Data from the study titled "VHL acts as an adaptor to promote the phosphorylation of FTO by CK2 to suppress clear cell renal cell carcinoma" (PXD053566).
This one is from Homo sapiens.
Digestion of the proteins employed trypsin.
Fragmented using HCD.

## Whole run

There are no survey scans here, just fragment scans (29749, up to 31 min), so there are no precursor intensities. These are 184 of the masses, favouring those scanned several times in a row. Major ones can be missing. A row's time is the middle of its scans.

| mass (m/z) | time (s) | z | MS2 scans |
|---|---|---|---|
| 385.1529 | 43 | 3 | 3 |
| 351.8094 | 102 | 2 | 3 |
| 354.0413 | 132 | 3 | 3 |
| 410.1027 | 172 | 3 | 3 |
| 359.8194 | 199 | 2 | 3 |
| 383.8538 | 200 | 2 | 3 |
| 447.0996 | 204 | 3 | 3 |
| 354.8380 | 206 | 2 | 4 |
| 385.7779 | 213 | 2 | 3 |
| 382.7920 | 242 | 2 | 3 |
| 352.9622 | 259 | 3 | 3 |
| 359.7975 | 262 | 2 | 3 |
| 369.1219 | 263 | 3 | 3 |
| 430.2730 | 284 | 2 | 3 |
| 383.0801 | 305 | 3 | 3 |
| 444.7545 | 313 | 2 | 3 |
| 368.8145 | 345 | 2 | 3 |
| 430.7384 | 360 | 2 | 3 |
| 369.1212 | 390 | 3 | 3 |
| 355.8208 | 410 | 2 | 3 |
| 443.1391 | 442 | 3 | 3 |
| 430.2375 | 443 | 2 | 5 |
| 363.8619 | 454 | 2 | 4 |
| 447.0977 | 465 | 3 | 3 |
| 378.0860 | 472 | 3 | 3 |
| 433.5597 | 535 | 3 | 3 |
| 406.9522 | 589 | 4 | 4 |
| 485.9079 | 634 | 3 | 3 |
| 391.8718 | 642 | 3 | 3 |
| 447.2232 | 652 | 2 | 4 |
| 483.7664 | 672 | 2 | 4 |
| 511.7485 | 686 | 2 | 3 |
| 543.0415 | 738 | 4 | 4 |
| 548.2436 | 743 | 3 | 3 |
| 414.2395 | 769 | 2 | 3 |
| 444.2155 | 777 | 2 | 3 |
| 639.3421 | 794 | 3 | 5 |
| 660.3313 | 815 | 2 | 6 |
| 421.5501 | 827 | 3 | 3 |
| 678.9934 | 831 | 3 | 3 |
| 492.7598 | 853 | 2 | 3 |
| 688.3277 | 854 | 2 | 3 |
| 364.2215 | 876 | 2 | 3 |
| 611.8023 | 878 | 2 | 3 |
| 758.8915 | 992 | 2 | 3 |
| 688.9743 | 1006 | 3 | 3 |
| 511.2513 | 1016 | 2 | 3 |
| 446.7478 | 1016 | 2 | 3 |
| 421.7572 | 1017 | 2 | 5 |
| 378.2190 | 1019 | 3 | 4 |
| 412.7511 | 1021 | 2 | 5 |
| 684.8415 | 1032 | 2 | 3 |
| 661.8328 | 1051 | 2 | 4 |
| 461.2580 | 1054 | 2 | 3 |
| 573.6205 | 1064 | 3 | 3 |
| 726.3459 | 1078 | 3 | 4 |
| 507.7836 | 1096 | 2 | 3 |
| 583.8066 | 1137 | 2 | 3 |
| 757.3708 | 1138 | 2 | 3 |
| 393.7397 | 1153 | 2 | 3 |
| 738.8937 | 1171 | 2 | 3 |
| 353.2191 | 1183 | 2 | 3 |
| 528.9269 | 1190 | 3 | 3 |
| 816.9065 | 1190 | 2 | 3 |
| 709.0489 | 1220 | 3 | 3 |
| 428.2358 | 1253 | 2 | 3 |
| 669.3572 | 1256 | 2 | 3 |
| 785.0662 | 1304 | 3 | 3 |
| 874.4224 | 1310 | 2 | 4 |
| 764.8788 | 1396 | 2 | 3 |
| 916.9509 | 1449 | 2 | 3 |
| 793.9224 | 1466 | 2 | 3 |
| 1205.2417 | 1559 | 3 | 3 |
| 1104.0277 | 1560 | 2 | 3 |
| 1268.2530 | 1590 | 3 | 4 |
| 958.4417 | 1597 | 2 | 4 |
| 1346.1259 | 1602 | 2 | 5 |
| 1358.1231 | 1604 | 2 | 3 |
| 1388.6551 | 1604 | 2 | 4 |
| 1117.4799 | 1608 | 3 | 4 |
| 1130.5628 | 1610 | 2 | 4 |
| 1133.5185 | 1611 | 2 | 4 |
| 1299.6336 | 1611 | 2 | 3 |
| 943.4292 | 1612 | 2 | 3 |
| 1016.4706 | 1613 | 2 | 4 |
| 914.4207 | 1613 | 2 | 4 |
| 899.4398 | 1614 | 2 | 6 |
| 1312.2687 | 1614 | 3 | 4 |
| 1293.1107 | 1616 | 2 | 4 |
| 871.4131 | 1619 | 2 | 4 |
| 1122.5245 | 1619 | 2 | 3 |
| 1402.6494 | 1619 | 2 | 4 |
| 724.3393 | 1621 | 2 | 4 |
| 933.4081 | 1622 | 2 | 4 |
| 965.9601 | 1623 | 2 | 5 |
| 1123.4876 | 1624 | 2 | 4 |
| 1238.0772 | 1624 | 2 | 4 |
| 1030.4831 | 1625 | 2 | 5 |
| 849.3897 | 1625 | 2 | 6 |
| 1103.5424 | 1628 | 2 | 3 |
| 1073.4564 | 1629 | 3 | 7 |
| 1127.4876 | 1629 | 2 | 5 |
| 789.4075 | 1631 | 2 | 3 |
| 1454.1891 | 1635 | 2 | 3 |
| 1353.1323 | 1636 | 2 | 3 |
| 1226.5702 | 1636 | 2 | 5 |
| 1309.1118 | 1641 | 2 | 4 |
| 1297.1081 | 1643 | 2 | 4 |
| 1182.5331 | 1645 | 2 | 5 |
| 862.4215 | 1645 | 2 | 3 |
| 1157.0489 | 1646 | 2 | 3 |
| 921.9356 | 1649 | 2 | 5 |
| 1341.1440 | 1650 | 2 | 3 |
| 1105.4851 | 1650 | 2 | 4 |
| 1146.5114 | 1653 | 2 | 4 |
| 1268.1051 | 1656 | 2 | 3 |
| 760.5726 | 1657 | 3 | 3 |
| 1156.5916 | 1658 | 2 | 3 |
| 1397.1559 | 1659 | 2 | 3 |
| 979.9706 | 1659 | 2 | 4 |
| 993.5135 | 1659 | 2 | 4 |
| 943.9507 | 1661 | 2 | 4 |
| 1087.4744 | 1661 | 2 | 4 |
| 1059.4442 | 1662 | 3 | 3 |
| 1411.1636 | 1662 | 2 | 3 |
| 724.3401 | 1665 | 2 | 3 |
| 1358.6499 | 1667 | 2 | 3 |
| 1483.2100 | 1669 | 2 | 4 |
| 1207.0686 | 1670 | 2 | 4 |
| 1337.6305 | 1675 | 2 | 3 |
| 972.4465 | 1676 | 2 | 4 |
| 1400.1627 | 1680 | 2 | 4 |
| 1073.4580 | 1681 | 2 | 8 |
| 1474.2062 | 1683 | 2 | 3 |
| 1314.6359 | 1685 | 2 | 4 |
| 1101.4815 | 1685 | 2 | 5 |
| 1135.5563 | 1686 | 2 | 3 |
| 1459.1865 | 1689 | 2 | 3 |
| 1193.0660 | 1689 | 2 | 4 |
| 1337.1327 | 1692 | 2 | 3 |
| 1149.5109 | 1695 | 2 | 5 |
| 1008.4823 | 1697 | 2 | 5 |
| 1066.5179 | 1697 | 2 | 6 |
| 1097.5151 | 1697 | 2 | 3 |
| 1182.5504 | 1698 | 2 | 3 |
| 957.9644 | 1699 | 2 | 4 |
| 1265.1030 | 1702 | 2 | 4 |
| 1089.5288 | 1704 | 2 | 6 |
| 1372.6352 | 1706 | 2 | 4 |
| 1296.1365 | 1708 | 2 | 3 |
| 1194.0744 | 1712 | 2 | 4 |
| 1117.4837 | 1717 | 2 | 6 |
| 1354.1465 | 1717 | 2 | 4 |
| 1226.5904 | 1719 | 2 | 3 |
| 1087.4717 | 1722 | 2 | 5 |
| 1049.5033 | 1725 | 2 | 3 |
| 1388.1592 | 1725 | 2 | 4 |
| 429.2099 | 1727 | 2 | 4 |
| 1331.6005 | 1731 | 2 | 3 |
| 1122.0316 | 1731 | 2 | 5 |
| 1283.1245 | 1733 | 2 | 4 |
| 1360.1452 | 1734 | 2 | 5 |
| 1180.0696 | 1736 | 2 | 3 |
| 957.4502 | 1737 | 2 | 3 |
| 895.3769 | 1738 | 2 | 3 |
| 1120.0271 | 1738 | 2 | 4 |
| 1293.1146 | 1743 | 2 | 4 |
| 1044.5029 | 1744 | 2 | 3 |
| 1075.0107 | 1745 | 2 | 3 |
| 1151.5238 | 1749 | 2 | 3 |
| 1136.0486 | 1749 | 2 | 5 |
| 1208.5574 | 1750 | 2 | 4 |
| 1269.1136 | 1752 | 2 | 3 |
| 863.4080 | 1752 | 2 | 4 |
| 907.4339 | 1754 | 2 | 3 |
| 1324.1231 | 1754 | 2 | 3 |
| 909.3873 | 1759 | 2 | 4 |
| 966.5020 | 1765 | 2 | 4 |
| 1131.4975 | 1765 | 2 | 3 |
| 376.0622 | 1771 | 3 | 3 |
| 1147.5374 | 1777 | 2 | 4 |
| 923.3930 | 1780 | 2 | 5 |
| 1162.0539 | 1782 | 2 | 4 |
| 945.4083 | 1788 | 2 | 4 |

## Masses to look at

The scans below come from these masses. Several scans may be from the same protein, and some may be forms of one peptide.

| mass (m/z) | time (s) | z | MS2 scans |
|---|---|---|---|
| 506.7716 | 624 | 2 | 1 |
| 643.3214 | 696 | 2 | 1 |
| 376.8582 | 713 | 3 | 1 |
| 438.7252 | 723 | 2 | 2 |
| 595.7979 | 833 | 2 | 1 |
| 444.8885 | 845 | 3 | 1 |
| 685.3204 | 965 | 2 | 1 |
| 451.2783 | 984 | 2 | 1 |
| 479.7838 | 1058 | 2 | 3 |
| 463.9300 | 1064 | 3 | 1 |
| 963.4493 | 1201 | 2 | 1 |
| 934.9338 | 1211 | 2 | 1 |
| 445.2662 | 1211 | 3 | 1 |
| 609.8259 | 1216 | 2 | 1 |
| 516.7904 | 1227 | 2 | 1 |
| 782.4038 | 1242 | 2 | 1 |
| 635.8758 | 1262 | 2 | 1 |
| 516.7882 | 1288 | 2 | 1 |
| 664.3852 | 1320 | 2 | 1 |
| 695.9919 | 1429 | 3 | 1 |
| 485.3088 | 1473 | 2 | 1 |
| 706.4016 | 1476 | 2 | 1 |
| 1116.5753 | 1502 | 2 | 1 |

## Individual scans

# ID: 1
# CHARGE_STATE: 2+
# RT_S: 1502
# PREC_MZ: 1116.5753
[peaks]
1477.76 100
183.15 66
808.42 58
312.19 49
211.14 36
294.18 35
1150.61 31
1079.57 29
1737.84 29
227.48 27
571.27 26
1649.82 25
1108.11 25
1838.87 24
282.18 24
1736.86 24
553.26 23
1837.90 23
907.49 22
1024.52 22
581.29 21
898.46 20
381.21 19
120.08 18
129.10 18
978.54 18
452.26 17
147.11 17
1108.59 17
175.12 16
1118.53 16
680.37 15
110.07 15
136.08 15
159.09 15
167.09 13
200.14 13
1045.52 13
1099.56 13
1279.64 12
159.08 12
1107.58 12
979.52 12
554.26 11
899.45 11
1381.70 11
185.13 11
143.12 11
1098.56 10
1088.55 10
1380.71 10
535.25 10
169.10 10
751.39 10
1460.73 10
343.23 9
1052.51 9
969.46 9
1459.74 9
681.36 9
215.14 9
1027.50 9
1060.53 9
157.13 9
Possible identities:
1. LAPITSD(+57.02)PTEATAVGAVEASFK 0.90
Protein: Pyruvate kinase PKM (PKM, P14618)
Peak annotations:
  120.08 F immonium
  129.10 y1-H2O
  147.11 y1
  157.13 a2
  159.08 AS internal
  169.10 AP internal
  183.15 PI-CO internal
  185.13 b2
  211.14 PI internal
  215.14 IT internal
  282.18 b3
  294.18 y2
  312.19 PIT internal
  381.21 y3
  452.26 y4
  571.27 PITSD(+57.02) internal
  581.29 y5
  680.37 y6
  751.39 y7
  808.42 y8
  907.49 y9
  978.54 y10
  1024.52 y20^2+
  1079.57 y11
  1107.58 prec-H2O^2+
  1150.61 y12
  1279.64 y13
  1380.71 y14
  1381.70 y14 isotope
  1459.74 y15-H2O
  1460.73 y15-NH3
  1477.76 y15
  1649.82 y16
  1736.86 y17
  1837.90 y18

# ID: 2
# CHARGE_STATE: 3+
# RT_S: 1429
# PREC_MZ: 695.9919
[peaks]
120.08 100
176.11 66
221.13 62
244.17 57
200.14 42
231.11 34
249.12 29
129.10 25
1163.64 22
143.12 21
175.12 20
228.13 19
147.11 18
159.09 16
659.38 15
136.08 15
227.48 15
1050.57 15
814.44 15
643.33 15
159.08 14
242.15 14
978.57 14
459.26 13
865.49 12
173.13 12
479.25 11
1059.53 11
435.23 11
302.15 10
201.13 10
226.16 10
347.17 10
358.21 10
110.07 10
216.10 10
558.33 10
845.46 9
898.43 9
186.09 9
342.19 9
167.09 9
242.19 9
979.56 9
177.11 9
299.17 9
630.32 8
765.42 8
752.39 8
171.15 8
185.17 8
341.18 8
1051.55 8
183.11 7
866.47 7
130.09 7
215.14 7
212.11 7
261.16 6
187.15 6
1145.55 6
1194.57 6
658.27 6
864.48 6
Possible identities: no peptide assigned

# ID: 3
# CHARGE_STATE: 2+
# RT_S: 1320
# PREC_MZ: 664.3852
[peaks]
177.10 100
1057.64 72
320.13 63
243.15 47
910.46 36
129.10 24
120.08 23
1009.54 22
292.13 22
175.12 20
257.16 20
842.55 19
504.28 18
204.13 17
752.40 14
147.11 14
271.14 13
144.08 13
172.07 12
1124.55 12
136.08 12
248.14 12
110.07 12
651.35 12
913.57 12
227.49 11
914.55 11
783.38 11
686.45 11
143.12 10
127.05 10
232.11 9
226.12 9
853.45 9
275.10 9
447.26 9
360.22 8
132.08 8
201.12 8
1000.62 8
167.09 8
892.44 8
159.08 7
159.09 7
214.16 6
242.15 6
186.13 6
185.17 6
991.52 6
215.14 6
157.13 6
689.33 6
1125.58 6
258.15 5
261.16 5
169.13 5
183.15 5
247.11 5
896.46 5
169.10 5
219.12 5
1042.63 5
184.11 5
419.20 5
Possible identities:
1. (+57.02)-NVGSAGVTVVIVR 0.85
Protein: Phosphoserine aminotransferase (PSAT1, Q9Y617)
Peak annotations:
  144.08 a1
  172.07 b1
  175.12 y1
  243.15 a2
  257.16 y2-NH3
  258.15 GVT internal
  271.14 b2
  686.45 y6
  842.55 y8
  913.57 y9
  1000.62 y10
  1057.64 y11

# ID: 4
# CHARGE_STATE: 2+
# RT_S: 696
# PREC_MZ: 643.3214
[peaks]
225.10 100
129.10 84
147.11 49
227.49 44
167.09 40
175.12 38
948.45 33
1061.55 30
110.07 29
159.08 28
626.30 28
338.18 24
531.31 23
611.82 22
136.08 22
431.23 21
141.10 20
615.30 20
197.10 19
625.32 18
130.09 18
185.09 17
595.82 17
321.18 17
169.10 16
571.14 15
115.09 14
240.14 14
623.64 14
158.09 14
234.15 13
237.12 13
Possible identities:
1. SHISDQSPLSSK 0.90
Protein: Lamina-associated polypeptide 2, isoform alpha (TMPO, P42166)
Peak annotations:
  110.07 H immonium
  129.10 y1-H2O
  130.09 y1-NH3
  147.11 y1
  197.10 a2
  225.10 b2
  234.15 y2
  321.18 y3
  338.18 b3
  531.31 y5
  948.45 y9
  1061.55 y10

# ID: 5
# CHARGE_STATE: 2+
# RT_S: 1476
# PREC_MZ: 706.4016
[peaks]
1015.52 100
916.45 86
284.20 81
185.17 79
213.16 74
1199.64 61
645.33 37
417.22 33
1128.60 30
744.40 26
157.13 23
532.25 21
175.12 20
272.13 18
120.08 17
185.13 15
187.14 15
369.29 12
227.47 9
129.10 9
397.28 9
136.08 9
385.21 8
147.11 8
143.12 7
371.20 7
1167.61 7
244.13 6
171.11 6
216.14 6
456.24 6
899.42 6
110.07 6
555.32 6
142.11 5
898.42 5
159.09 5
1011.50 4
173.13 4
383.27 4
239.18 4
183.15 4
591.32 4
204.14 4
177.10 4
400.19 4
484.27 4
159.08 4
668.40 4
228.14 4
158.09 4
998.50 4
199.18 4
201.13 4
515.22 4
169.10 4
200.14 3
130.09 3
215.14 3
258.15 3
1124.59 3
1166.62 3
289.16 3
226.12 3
Possible identities:
1. LVAIVD(+57.02)VIDQNR 0.90
Protein: Large ribosomal subunit protein eL14 (RPL14, P50914)
Peak annotations:
  143.12 VA-CO internal
  158.09 y1-NH3
  171.11 VA internal
  175.12 y1
  185.17 a2
  213.16 b2
  244.13 VD(+57.02)-CO internal
  272.13 VD(+57.02) internal
  284.20 b3
  289.16 y2
  369.29 a4
  371.20 VD(+57.02)V internal
  383.27 VAIV internal
  385.21 IVD(+57.02) internal
  397.28 b4
  400.19 y3-NH3
  417.22 y3
  456.24 AIVD(+57.02) internal
  515.22 y4-NH3
  532.25 y4
  591.32 y10-H2O^2+
  645.33 y5
  668.40 b6
  744.40 y6
  899.42 y7-NH3
  916.45 y7
  1015.52 y8
  1128.60 y9
  1199.64 y10

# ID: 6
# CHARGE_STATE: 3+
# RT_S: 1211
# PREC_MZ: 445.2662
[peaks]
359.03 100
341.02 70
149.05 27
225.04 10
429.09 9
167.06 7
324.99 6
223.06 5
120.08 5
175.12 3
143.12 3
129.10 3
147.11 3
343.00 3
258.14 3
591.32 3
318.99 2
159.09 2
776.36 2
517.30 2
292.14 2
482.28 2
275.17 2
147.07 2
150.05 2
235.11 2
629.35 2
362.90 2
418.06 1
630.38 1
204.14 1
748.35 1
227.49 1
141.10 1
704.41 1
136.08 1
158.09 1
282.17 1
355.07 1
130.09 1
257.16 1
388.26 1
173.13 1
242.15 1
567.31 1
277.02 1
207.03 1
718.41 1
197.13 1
Possible identities:
1. LPH(+57.02)SVLLEIQK 0.20
2. (+57.02)-LPHSVLLEIQK 0.15
Protein: Phosphoserine aminotransferase (PSAT1, Q9Y617), if the peptide is right
Peak annotations (best match):
  129.10 y1-H2O
  130.09 y1-NH3
  147.11 y1
  258.14 y2-NH3
  275.17 y2
  388.26 y3
  517.30 y4
  591.32 b5
  630.38 y5
  704.41 b6

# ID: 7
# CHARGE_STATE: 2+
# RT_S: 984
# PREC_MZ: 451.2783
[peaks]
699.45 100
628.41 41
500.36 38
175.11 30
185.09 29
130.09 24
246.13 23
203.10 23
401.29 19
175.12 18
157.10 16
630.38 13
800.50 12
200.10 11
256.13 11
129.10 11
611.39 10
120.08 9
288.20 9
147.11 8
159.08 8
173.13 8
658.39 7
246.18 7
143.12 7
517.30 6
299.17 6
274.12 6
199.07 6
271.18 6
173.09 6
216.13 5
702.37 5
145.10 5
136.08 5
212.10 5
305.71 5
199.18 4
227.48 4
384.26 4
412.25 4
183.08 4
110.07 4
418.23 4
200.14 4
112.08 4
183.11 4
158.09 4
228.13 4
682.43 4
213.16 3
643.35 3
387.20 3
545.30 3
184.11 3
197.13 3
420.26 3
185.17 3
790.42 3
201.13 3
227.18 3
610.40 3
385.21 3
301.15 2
Possible identities:
1. TTAQVLIR 0.99
Protein: Aldo-keto reductase family 1 member B1 (AKR1B1, P15121) (or a close relative)
Peak annotations:
  145.10 TA-CO internal
  158.09 y1-NH3
  173.09 TA internal
  175.11 a2
  175.12 y1
  185.09 b2-H2O
  199.18 LI-CO internal
  200.10 AQ internal
  200.14 QV-CO internal
  203.10 b2
  227.18 LI internal
  228.13 QV internal
  256.13 b3-H2O
  271.18 y2-NH3
  288.20 y2
  299.17 AQV internal
  301.15 TAQ internal
  384.26 y3-NH3
  401.29 y3
  412.25 AQVL internal
  500.36 y4
  611.39 y5-NH3
  628.41 y5
  682.43 y6-NH3
  699.45 y6
  800.50 y7

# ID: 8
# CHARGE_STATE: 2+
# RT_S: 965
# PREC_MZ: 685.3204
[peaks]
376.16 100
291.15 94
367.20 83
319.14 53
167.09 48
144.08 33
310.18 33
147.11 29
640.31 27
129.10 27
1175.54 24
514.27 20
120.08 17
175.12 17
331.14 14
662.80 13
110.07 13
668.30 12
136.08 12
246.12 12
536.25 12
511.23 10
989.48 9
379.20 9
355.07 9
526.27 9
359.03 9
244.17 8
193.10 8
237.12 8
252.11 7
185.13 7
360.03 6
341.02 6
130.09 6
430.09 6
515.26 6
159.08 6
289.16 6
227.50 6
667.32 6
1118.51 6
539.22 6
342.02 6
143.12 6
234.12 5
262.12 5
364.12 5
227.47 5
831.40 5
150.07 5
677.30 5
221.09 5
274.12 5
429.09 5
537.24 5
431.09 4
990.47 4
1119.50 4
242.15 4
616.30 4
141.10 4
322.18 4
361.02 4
Possible identities:
1. H(+57.02)GESAWNLENR 0.50
2. (+57.02)-HGESAWNLENR 0.20
Protein: Phosphoglycerate mutase 1 (PGAM1, P18669), if the peptide is right
Peak annotations (best match):
  110.07 H immonium
  167.09 a1
  175.12 y1
  252.11 b2
  289.16 y2
  514.27 y4-NH3
  539.22 b5
  831.40 y6
  989.48 y8
  1118.51 y9
  1175.54 y10

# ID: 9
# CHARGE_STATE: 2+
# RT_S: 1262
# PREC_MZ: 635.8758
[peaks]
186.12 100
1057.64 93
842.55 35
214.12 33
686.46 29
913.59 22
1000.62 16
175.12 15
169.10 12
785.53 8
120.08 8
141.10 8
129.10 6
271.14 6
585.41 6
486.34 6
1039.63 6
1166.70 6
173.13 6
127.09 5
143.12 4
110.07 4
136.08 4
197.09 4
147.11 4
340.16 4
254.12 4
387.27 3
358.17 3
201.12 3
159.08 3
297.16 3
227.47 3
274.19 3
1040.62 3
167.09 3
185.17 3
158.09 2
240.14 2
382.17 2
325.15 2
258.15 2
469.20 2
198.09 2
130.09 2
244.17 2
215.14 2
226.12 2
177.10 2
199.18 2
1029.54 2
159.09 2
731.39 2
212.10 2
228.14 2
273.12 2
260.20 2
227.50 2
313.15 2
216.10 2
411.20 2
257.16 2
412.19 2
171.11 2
Against scan 3, this peptide measures about 57.02 Da lighter. Shared peaks include scan 3's y1, y6, y8, y9, y10 and y11. Shifted by that mass: that scan's b2 to 214.12.
Possible identities:
1. NVGSAGVTVVIVR 0.99
Protein: Phosphoserine aminotransferase (PSAT1, Q9Y617)
Peak annotations:
  158.09 y1-NH3
  159.08 SA internal
  173.13 VT-CO internal
  175.12 y1
  186.12 a2
  197.09 b2-NH3
  198.09 GSA-H2O internal
  201.12 VT internal
  214.12 b2
  216.10 GSA internal
  228.14 AGV internal
  240.14 GVT-H2O internal
  254.12 b3-NH3
  257.16 y2-NH3
  258.15 GVT internal
  271.14 b3
  273.12 GSAG internal
  274.19 y2
  340.16 b4-H2O
  358.17 b4
  387.27 y3
  411.20 b5-H2O
  412.19 b5-NH3
  469.20 b6-NH3
  486.34 y4
  585.41 y5
  686.46 y6
  785.53 y7
  842.55 y8
  913.59 y9
  1000.62 y10
  1039.63 y11-H2O
  1040.62 y11-NH3
  1057.64 y11

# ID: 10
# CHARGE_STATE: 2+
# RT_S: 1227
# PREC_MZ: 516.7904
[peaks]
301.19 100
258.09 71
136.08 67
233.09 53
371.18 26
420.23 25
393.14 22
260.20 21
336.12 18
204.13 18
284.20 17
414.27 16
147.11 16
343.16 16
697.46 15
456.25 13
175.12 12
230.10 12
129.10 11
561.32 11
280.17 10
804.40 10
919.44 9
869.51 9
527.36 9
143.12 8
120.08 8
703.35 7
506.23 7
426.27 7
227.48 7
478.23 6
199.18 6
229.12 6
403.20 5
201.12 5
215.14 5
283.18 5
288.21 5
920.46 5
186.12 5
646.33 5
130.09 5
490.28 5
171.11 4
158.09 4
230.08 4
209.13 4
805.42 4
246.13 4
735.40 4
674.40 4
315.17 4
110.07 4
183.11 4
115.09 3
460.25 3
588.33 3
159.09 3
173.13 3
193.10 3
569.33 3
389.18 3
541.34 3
Possible identities:
1. YD(+57.02)GIILPGK 0.75
2. (+57.02)-YDGIILPGK 0.15
Protein: Large ribosomal subunit protein uL5 (RPL11, P62913)
Peak annotations (best match):
  129.10 y1-H2O
  130.09 y1-NH3
  136.08 Y immonium
  147.11 y1
  186.12 y2-H2O
  204.13 y2
  283.18 y3-H2O
  284.20 GII internal
  301.19 y3
  336.12 b2
  343.16 D(+57.02)GI internal
  393.14 b3
  414.27 y4
  456.25 D(+57.02)GII internal
  478.23 a4
  506.23 b4
  527.36 y5
  697.46 y7
  869.51 y8

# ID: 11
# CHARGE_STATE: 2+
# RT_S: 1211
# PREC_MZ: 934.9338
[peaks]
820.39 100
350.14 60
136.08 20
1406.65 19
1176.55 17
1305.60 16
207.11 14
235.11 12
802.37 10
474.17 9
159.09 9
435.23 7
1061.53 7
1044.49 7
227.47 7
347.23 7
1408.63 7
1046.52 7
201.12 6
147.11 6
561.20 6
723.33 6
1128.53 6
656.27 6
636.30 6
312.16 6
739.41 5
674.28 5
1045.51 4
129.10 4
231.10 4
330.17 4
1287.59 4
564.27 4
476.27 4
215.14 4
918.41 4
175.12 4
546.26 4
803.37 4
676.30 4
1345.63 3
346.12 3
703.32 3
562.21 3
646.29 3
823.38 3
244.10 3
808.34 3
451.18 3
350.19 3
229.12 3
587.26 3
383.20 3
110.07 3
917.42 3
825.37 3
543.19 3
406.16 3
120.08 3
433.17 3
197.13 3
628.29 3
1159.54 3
Possible identities:
1. YADLTEDQLPSC(+57.02)ESLK 0.99
Protein: Phosphoglycerate mutase 1 (PGAM1, P18669)
Peak annotations:
  129.10 y1-H2O
  136.08 Y immonium
  147.11 y1
  197.13 LT-H2O internal
  201.12 SL internal
  207.11 a2
  215.14 LT internal
  229.12 DL internal
  235.11 b2
  244.10 DQ internal
  312.16 DLT-H2O internal
  330.17 DLT internal
  346.12 TED internal
  347.23 y3
  350.14 b3
  476.27 y4
  546.26 b5-H2O
  561.20 PSC(+57.02)ES internal
  564.27 b5
  636.30 y5
  674.28 PSC(+57.02)ESL internal
  723.33 y6
  802.37 y7-H2O
  803.37 y7-NH3
  808.34 b7
  820.39 y7
  1044.49 y9-NH3
  1061.53 y9
  1128.53 b10-H2O
  1159.54 y10-NH3
  1176.55 y10
  1287.59 y11-H2O
  1305.60 y11
  1406.65 y12

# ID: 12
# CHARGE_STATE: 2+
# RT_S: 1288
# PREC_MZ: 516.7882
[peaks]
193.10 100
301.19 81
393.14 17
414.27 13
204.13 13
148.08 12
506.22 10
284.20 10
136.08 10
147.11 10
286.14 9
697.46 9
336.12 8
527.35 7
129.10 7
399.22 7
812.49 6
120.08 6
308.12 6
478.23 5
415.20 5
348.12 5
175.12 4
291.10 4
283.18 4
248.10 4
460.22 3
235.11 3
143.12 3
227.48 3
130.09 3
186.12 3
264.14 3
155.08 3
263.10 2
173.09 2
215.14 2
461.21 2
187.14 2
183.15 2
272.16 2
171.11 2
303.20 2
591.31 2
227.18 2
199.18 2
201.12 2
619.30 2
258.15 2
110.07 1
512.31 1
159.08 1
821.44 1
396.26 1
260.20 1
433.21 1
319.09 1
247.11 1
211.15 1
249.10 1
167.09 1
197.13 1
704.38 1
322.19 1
Possible identities:
1. (+57.02)-YDGIILPGK 0.90
Protein: Large ribosomal subunit protein uL5 (RPL11, P62913)
Peak annotations:
  129.10 y1-H2O
  130.09 y1-NH3
  136.08 Y immonium
  143.12 GI-CO internal
  147.11 y1
  155.08 PG internal
  171.11 GI internal
  183.15 LP-CO internal
  186.12 y2-H2O
  193.10 a1
  199.18 II-CO internal
  204.13 y2
  211.15 LP internal
  227.18 II internal
  283.18 y3-H2O
  284.20 GII internal
  286.14 DGI internal
  301.19 y3
  308.12 a2
  336.12 b2
  393.14 b3
  396.26 y4-H2O
  399.22 DGII internal
  414.27 y4
  478.23 a4
  506.22 b4
  527.35 y5
  619.30 b5
  697.46 y7
  812.49 y8

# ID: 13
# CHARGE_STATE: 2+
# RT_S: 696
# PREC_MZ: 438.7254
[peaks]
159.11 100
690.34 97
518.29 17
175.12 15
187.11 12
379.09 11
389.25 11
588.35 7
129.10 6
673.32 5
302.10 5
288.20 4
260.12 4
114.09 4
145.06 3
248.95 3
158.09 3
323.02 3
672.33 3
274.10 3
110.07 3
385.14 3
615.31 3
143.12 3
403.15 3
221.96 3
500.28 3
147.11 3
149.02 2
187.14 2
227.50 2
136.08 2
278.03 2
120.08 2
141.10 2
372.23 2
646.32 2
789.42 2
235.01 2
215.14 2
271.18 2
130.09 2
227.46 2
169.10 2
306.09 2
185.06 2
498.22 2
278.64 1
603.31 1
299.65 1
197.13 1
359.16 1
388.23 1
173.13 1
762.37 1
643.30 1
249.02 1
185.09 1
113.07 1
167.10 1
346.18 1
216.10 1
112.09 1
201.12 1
Possible identities:
1. SVD(+57.02)ETLR 0.90
Protein: Peroxiredoxin-1 (PRDX1, Q06830) (or a close relative)
Peak annotations:
  112.09 R-NH3 immonium
  158.09 y1-NH3
  159.11 a2
  169.10 b2-H2O
  175.12 y1
  187.11 b2
  187.14 TL-CO internal
  215.14 TL internal
  271.18 y2-NH3
  274.10 D(+57.02)E-CO internal
  288.20 y2
  302.10 D(+57.02)E internal
  359.16 b3
  372.23 y3-NH3
  385.14 D(+57.02)ET-H2O internal
  389.25 y3
  403.15 D(+57.02)ET internal
  500.28 y4-H2O
  518.29 y4
  672.33 y5-H2O
  673.32 y5-NH3
  690.34 y5
  789.42 y6

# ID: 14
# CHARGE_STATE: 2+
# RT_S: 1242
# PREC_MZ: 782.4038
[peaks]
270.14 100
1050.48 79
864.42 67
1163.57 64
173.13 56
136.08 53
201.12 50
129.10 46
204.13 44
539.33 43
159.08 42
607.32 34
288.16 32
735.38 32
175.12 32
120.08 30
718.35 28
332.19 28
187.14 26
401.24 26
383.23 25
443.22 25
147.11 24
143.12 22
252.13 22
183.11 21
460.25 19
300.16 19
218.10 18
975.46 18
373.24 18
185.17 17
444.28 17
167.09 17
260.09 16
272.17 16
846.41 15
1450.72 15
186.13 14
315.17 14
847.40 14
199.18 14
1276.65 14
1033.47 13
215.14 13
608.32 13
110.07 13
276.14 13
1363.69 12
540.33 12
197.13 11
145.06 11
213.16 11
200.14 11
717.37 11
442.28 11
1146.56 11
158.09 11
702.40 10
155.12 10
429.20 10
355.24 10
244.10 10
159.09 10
Possible identities:
1. ISSLLE(+57.02)EQFQQGK 0.90
Protein: Small ribosomal subunit protein eS8 (RPS8, P62241)
Peak annotations:
  120.08 F immonium
  129.10 y1-H2O
  147.11 y1
  173.13 a2
  183.11 b2-H2O
  186.13 y2-H2O
  201.12 b2
  204.13 y2
  270.14 b3-H2O
  276.14 QF internal
  288.16 b3
  300.16 LE(+57.02) internal
  315.17 y3-NH3
  332.19 y3
  373.24 a4
  383.23 b4-H2O
  401.24 b4
  429.20 LE(+57.02)E internal
  443.22 y4-NH3
  460.25 y4
  607.32 y5
  718.35 y6-NH3
  735.38 y6
  846.41 y7-H2O
  847.40 y7-NH3
  864.42 y7
  1050.48 y8
  1146.56 y9-NH3
  1163.57 y9
  1276.65 y10
  1363.69 y11
  1450.72 y12

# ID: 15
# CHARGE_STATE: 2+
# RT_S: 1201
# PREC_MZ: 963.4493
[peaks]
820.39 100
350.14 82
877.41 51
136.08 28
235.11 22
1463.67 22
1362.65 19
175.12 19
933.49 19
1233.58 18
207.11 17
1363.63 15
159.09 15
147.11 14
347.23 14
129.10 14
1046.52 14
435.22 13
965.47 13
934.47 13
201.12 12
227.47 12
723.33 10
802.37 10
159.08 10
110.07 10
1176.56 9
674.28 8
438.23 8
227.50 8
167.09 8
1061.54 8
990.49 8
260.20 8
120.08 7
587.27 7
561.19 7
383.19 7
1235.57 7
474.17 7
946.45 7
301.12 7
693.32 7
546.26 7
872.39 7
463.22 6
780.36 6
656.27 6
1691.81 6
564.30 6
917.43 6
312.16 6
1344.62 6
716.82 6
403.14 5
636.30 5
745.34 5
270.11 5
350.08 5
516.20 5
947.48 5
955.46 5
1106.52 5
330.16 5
Against scan 11, this peptide measures about 57.03 Da heavier. The peaks in common include that scan's b2, b3, y1, y3, y5, y6, y7 and y9. Moved by the same mass: that scan's y10 to 1233.58, y11 to 1362.65, y12 to 1463.67.
Possible identities:
1. YADLTED(+57.02)QLPSC(+57.02)ESLK 0.65
2. YADLTE(+57.02)DQLPSC(+57.02)ESLK 0.05
Protein: Phosphoglycerate mutase 1 (PGAM1, P18669), if the peptide is right
Peak annotations (best match):
  129.10 y1-H2O
  136.08 Y immonium
  147.11 y1
  201.12 SL internal
  207.11 a2
  235.11 b2
  260.20 y2
  301.12 D(+57.02)Q internal
  312.16 DLT-H2O internal
  330.16 DLT internal
  347.23 y3
  350.14 b3
  403.14 TED(+57.02) internal
  435.22 a4
  463.22 b4
  474.17 PSC(+57.02)E internal
  546.26 b5-H2O
  636.30 y5
  674.28 PSC(+57.02)ESL internal
  693.32 b6
  723.33 y6
  780.36 y13-NH3^2+
  802.37 y7-H2O
  820.39 y7
  933.49 y8
  1061.54 y9
  1106.52 b9
  1233.58 y10
  1344.62 y11-H2O
  1362.65 y11
  1463.67 y12
  1691.81 y14

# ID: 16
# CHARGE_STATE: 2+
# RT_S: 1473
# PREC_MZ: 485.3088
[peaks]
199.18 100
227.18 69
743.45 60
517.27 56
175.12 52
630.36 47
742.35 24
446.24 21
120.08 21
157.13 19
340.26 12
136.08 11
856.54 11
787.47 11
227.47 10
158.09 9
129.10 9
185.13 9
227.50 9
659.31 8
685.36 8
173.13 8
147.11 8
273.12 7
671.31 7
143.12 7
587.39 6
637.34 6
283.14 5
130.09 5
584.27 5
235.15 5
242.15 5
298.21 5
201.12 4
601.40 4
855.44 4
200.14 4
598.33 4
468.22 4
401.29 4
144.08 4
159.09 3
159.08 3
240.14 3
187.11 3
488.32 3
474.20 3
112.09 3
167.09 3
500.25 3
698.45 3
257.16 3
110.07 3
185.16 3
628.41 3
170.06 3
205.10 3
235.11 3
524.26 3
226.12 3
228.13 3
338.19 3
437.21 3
Possible identities:
1. LLLLAGVDR 0.95
Protein: Protein phosphatase methylesterase 1 (PPME1, Q9Y570)
Peak annotations:
  112.09 R-NH3 immonium
  157.13 LA-CO internal
  158.09 y1-NH3
  175.12 y1
  185.13 LA internal
  199.18 a2
  227.18 b2
  228.13 AGV internal
  242.15 LAG internal
  273.12 y2-NH3
  298.21 LLA internal
  340.26 b3
  446.24 y4
  500.25 y5-NH3
  517.27 y5
  630.36 y6
  743.45 y7
  856.54 y8

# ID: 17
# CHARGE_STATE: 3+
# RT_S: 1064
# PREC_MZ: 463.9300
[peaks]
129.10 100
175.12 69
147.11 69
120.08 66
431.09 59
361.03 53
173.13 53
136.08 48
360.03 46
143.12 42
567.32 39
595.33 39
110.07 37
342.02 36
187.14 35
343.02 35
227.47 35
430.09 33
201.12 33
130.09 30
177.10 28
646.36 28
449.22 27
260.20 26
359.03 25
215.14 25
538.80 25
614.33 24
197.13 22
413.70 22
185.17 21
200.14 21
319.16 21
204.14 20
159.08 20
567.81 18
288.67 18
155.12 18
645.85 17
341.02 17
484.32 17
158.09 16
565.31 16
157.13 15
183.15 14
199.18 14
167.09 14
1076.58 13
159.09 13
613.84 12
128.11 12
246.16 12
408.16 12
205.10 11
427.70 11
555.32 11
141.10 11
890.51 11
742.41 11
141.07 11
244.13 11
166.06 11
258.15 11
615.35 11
Possible identities:
1. VTLEYRPVID(+57.02)K 0.55
2. VTLE(+57.02)YRPVIDK 0.20
Protein: Succinate dehydrogenase [ubiquinone] flavoprotein subunit, mitochondrial (SDHA, P31040), if the peptide is right
Peak annotations (best match):
  129.10 y1-H2O
  130.09 y1-NH3
  136.08 Y immonium
  147.11 y1
  173.13 a2
  201.12 b2
  319.16 y2
  538.80 y8^2+
  595.33 y9^2+
  613.84 b10-NH3^2+
  645.85 y10^2+
  1076.58 y8

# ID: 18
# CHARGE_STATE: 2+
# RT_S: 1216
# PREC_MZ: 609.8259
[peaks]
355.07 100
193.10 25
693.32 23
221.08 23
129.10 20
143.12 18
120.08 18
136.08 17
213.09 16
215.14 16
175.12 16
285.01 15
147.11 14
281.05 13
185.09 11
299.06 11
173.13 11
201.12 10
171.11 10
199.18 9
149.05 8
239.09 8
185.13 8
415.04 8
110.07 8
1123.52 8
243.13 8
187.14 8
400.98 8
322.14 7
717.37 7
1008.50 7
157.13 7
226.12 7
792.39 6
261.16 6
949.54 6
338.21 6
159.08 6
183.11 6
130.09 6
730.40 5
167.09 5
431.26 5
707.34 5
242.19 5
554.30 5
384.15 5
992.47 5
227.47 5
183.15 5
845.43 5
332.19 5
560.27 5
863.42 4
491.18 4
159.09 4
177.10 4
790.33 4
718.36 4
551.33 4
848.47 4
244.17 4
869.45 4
Possible identities:
1. ELLAVPD(+57.02)NYK 0.70
Protein: Phosphoserine aminotransferase (PSAT1, Q9Y617), if the peptide is right
Peak annotations:
  129.10 y1-H2O
  130.09 y1-NH3
  136.08 Y immonium
  147.11 y1
  215.14 a2
  243.13 b2
  338.21 b3-H2O
  693.32 y5
  792.39 y6
  863.42 y7

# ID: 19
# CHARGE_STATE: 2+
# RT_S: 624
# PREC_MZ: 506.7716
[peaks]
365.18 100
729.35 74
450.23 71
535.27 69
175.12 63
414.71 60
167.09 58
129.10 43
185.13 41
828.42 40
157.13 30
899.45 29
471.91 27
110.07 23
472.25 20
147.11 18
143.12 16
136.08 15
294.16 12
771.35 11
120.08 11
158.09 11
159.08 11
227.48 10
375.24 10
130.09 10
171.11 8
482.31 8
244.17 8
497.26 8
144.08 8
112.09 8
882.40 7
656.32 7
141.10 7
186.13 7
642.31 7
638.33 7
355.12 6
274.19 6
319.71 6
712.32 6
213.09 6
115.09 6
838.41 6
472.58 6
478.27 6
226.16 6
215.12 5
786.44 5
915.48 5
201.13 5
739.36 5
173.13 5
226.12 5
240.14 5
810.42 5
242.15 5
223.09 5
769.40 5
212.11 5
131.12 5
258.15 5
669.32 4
Possible identities:
1. IAVH(+57.02)C(+57.02)TVR 0.90
Protein: Large ribosomal subunit protein uL5 (RPL11, P62913)
Peak annotations:
  110.07 H immonium
  112.09 R-NH3 immonium
  143.12 AV-CO internal
  157.13 a2
  158.09 y1-NH3
  171.11 AV internal
  173.13 TV-CO internal
  175.12 y1
  185.13 b2
  201.13 TV internal
  274.19 y2
  294.16 VH(+57.02) internal
  355.12 H(+57.02)C(+57.02) internal
  365.18 y5^2+
  375.24 y3
  414.71 y6^2+
  450.23 y7^2+
  478.27 b4
  535.27 y4
  712.32 y5-NH3
  729.35 y5
  739.36 b6
  828.42 y6
  899.45 y7

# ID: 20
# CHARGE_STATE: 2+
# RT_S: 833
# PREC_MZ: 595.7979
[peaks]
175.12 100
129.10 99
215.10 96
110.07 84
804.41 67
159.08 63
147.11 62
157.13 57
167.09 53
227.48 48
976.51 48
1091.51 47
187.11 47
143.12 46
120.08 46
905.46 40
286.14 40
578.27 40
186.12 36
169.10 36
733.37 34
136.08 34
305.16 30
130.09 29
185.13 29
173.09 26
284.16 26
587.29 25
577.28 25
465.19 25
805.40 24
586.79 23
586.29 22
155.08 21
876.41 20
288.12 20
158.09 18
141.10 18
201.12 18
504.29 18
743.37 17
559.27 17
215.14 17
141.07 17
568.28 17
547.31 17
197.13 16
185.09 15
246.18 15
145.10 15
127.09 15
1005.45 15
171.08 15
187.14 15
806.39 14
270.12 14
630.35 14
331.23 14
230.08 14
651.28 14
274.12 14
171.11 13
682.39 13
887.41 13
Possible identities:
1. VDATAE(+57.02)TDLAK 0.70
Protein: Protein disulfide-isomerase A4 (PDIA4, P13667), if the peptide is right
Peak annotations:
  129.10 y1-H2O
  130.09 y1-NH3
  147.11 y1
  187.11 a2
  201.12 y2-NH3
  215.10 b2
  286.14 b3
  331.23 y3
  547.31 y5
  586.79 prec-H2O^2+
  587.29 prec-NH3^2+
  733.37 y6
  804.41 y7
  905.46 y8
  976.51 y9
  1091.51 y10

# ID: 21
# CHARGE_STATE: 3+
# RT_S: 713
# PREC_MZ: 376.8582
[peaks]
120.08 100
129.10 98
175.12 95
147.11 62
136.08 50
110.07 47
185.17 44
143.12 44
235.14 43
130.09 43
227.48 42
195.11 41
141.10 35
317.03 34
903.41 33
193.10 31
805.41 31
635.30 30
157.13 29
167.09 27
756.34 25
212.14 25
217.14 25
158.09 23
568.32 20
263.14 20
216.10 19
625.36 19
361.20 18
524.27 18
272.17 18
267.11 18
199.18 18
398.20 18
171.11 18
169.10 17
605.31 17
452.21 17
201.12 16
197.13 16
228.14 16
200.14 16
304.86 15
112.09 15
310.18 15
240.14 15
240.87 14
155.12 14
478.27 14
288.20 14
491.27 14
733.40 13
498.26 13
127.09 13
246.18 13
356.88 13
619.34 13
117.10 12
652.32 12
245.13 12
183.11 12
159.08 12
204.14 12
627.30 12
Possible identities:
1. KPFEEHWR 0.99
Protein: Succinate dehydrogenase [ubiquinone] flavoprotein subunit, mitochondrial (SDHA, P31040)
Peak annotations:
  110.07 H immonium
  112.09 R-NH3 immonium
  120.08 F immonium
  158.09 y1-NH3
  175.12 y1
  361.20 y2
  452.21 y6^2+
  498.26 y3
  627.30 y4
  756.34 y5
  903.41 y6

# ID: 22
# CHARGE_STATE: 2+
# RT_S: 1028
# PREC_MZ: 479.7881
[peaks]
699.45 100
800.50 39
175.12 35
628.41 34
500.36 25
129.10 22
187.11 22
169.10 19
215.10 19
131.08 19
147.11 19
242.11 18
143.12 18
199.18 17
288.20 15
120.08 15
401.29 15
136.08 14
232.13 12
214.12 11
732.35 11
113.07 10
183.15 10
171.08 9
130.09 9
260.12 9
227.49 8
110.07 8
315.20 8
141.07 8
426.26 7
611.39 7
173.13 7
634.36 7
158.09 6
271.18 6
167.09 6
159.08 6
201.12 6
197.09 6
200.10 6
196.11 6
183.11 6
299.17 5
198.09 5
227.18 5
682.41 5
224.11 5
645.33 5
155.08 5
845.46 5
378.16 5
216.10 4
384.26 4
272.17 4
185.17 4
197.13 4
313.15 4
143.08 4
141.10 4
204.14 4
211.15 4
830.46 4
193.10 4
Compared with scan 7, this peptide measures about 57.02 Da heavier. The peaks in common include that scan's y1, y2, y3, y4, y5, y6 and y7. Shifted by that mass: scan 7's b2 to 260.12.
Possible identities:
1. (+57.02)-TTAQVLIR 0.90
Protein: Aldo-keto reductase family 1 member B1 (AKR1B1, P15121) (or a close relative)
Peak annotations:
  131.08 a1
  158.09 y1-NH3
  159.08 b1
  175.12 y1
  200.10 AQ internal
  232.13 a2
  242.11 b2-H2O
  260.12 b2
  271.18 y2-NH3
  288.20 y2
  299.17 AQV internal
  313.15 b3-H2O
  384.26 y3-NH3
  401.29 y3
  500.36 y4
  611.39 y5-NH3
  628.41 y5
  699.45 y6
  800.50 y7

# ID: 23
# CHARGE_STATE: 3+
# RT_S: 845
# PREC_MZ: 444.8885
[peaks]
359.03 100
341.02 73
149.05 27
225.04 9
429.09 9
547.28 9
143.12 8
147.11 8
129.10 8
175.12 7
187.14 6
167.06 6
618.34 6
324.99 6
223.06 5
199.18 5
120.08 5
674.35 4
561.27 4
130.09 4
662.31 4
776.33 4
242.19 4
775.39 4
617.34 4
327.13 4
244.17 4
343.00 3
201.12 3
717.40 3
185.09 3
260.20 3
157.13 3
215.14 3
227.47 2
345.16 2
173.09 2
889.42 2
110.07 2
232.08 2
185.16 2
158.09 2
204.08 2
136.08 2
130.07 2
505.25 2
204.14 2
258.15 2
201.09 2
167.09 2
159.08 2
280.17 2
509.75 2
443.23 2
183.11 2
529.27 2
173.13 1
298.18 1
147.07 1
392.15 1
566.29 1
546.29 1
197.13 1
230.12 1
Possible identities:
1. VC(+57.02)ALLSC(+57.02)TSH(+57.02)K 0.40
Protein: Aldo-keto reductase family 1 member B1 (AKR1B1, P15121), if the peptide is right
Peak annotations:
  110.07 H immonium
  129.10 y1-H2O
  130.09 y1-NH3
  147.11 y1
  345.16 y5^2+
  529.27 y4
  776.33 y6
  889.42 y7

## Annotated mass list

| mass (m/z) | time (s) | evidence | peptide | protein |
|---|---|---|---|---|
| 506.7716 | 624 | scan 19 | IAVH(+57.02)C(+57.02)TVR | RPL11 |
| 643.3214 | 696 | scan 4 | SHISDQSPLSSK | TMPO |
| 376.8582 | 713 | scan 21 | KPFEEHWR | SDHA |
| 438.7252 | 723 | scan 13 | SVD(+57.02)ETLR | PRDX1 (or a close relative) |
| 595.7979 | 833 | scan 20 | VDATAE(+57.02)TDLAK (uncertain) | PDIA4, if the peptide is right |
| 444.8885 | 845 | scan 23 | VC(+57.02)ALLSC(+57.02)TSH(+57.02)K (only a guess) | AKR1B1, if the peptide is right |
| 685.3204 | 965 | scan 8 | H(+57.02)GESAWNLENR (uncertain) | PGAM1, if the peptide is right |
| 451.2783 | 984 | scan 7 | TTAQVLIR | AKR1B1 (or a close relative) |
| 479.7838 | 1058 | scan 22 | (+57.02)-TTAQVLIR | AKR1B1 (or a close relative) |
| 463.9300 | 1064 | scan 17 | VTLEYRPVID(+57.02)K (uncertain) | SDHA, if the peptide is right |
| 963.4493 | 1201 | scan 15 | YADLTED(+57.02)QLPSC(+57.02)ESLK (uncertain) | PGAM1, if the peptide is right |
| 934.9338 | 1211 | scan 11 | YADLTEDQLPSC(+57.02)ESLK | PGAM1 |
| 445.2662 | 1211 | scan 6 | LPH(+57.02)SVLLEIQK (only a guess) | PSAT1, if the peptide is right |
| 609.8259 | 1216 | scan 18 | ELLAVPD(+57.02)NYK (uncertain) | PSAT1, if the peptide is right |
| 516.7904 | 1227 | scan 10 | YD(+57.02)GIILPGK (site uncertain) | RPL11 |
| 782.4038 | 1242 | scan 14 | ISSLLE(+57.02)EQFQQGK | RPS8 |
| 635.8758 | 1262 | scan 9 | NVGSAGVTVVIVR | PSAT1 |
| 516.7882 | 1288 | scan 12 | (+57.02)-YDGIILPGK | RPL11 |
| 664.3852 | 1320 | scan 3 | (+57.02)-NVGSAGVTVVIVR | PSAT1 |
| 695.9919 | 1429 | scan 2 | unknown | - |
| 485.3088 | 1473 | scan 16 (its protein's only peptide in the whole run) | LLLLAGVDR | PPME1 (rests on one peptide) |
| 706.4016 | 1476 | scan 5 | LVAIVD(+57.02)VIDQNR | RPL14 |
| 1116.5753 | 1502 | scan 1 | LAPITSD(+57.02)PTEATAVGAVEASFK | PKM |

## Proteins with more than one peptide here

- Scans 10, 12 and 19: 2 peptides of Large ribosomal subunit protein uL5 (RPL11, P62913). These scans cover residues 68-75 and 170-178 of its 178 residues.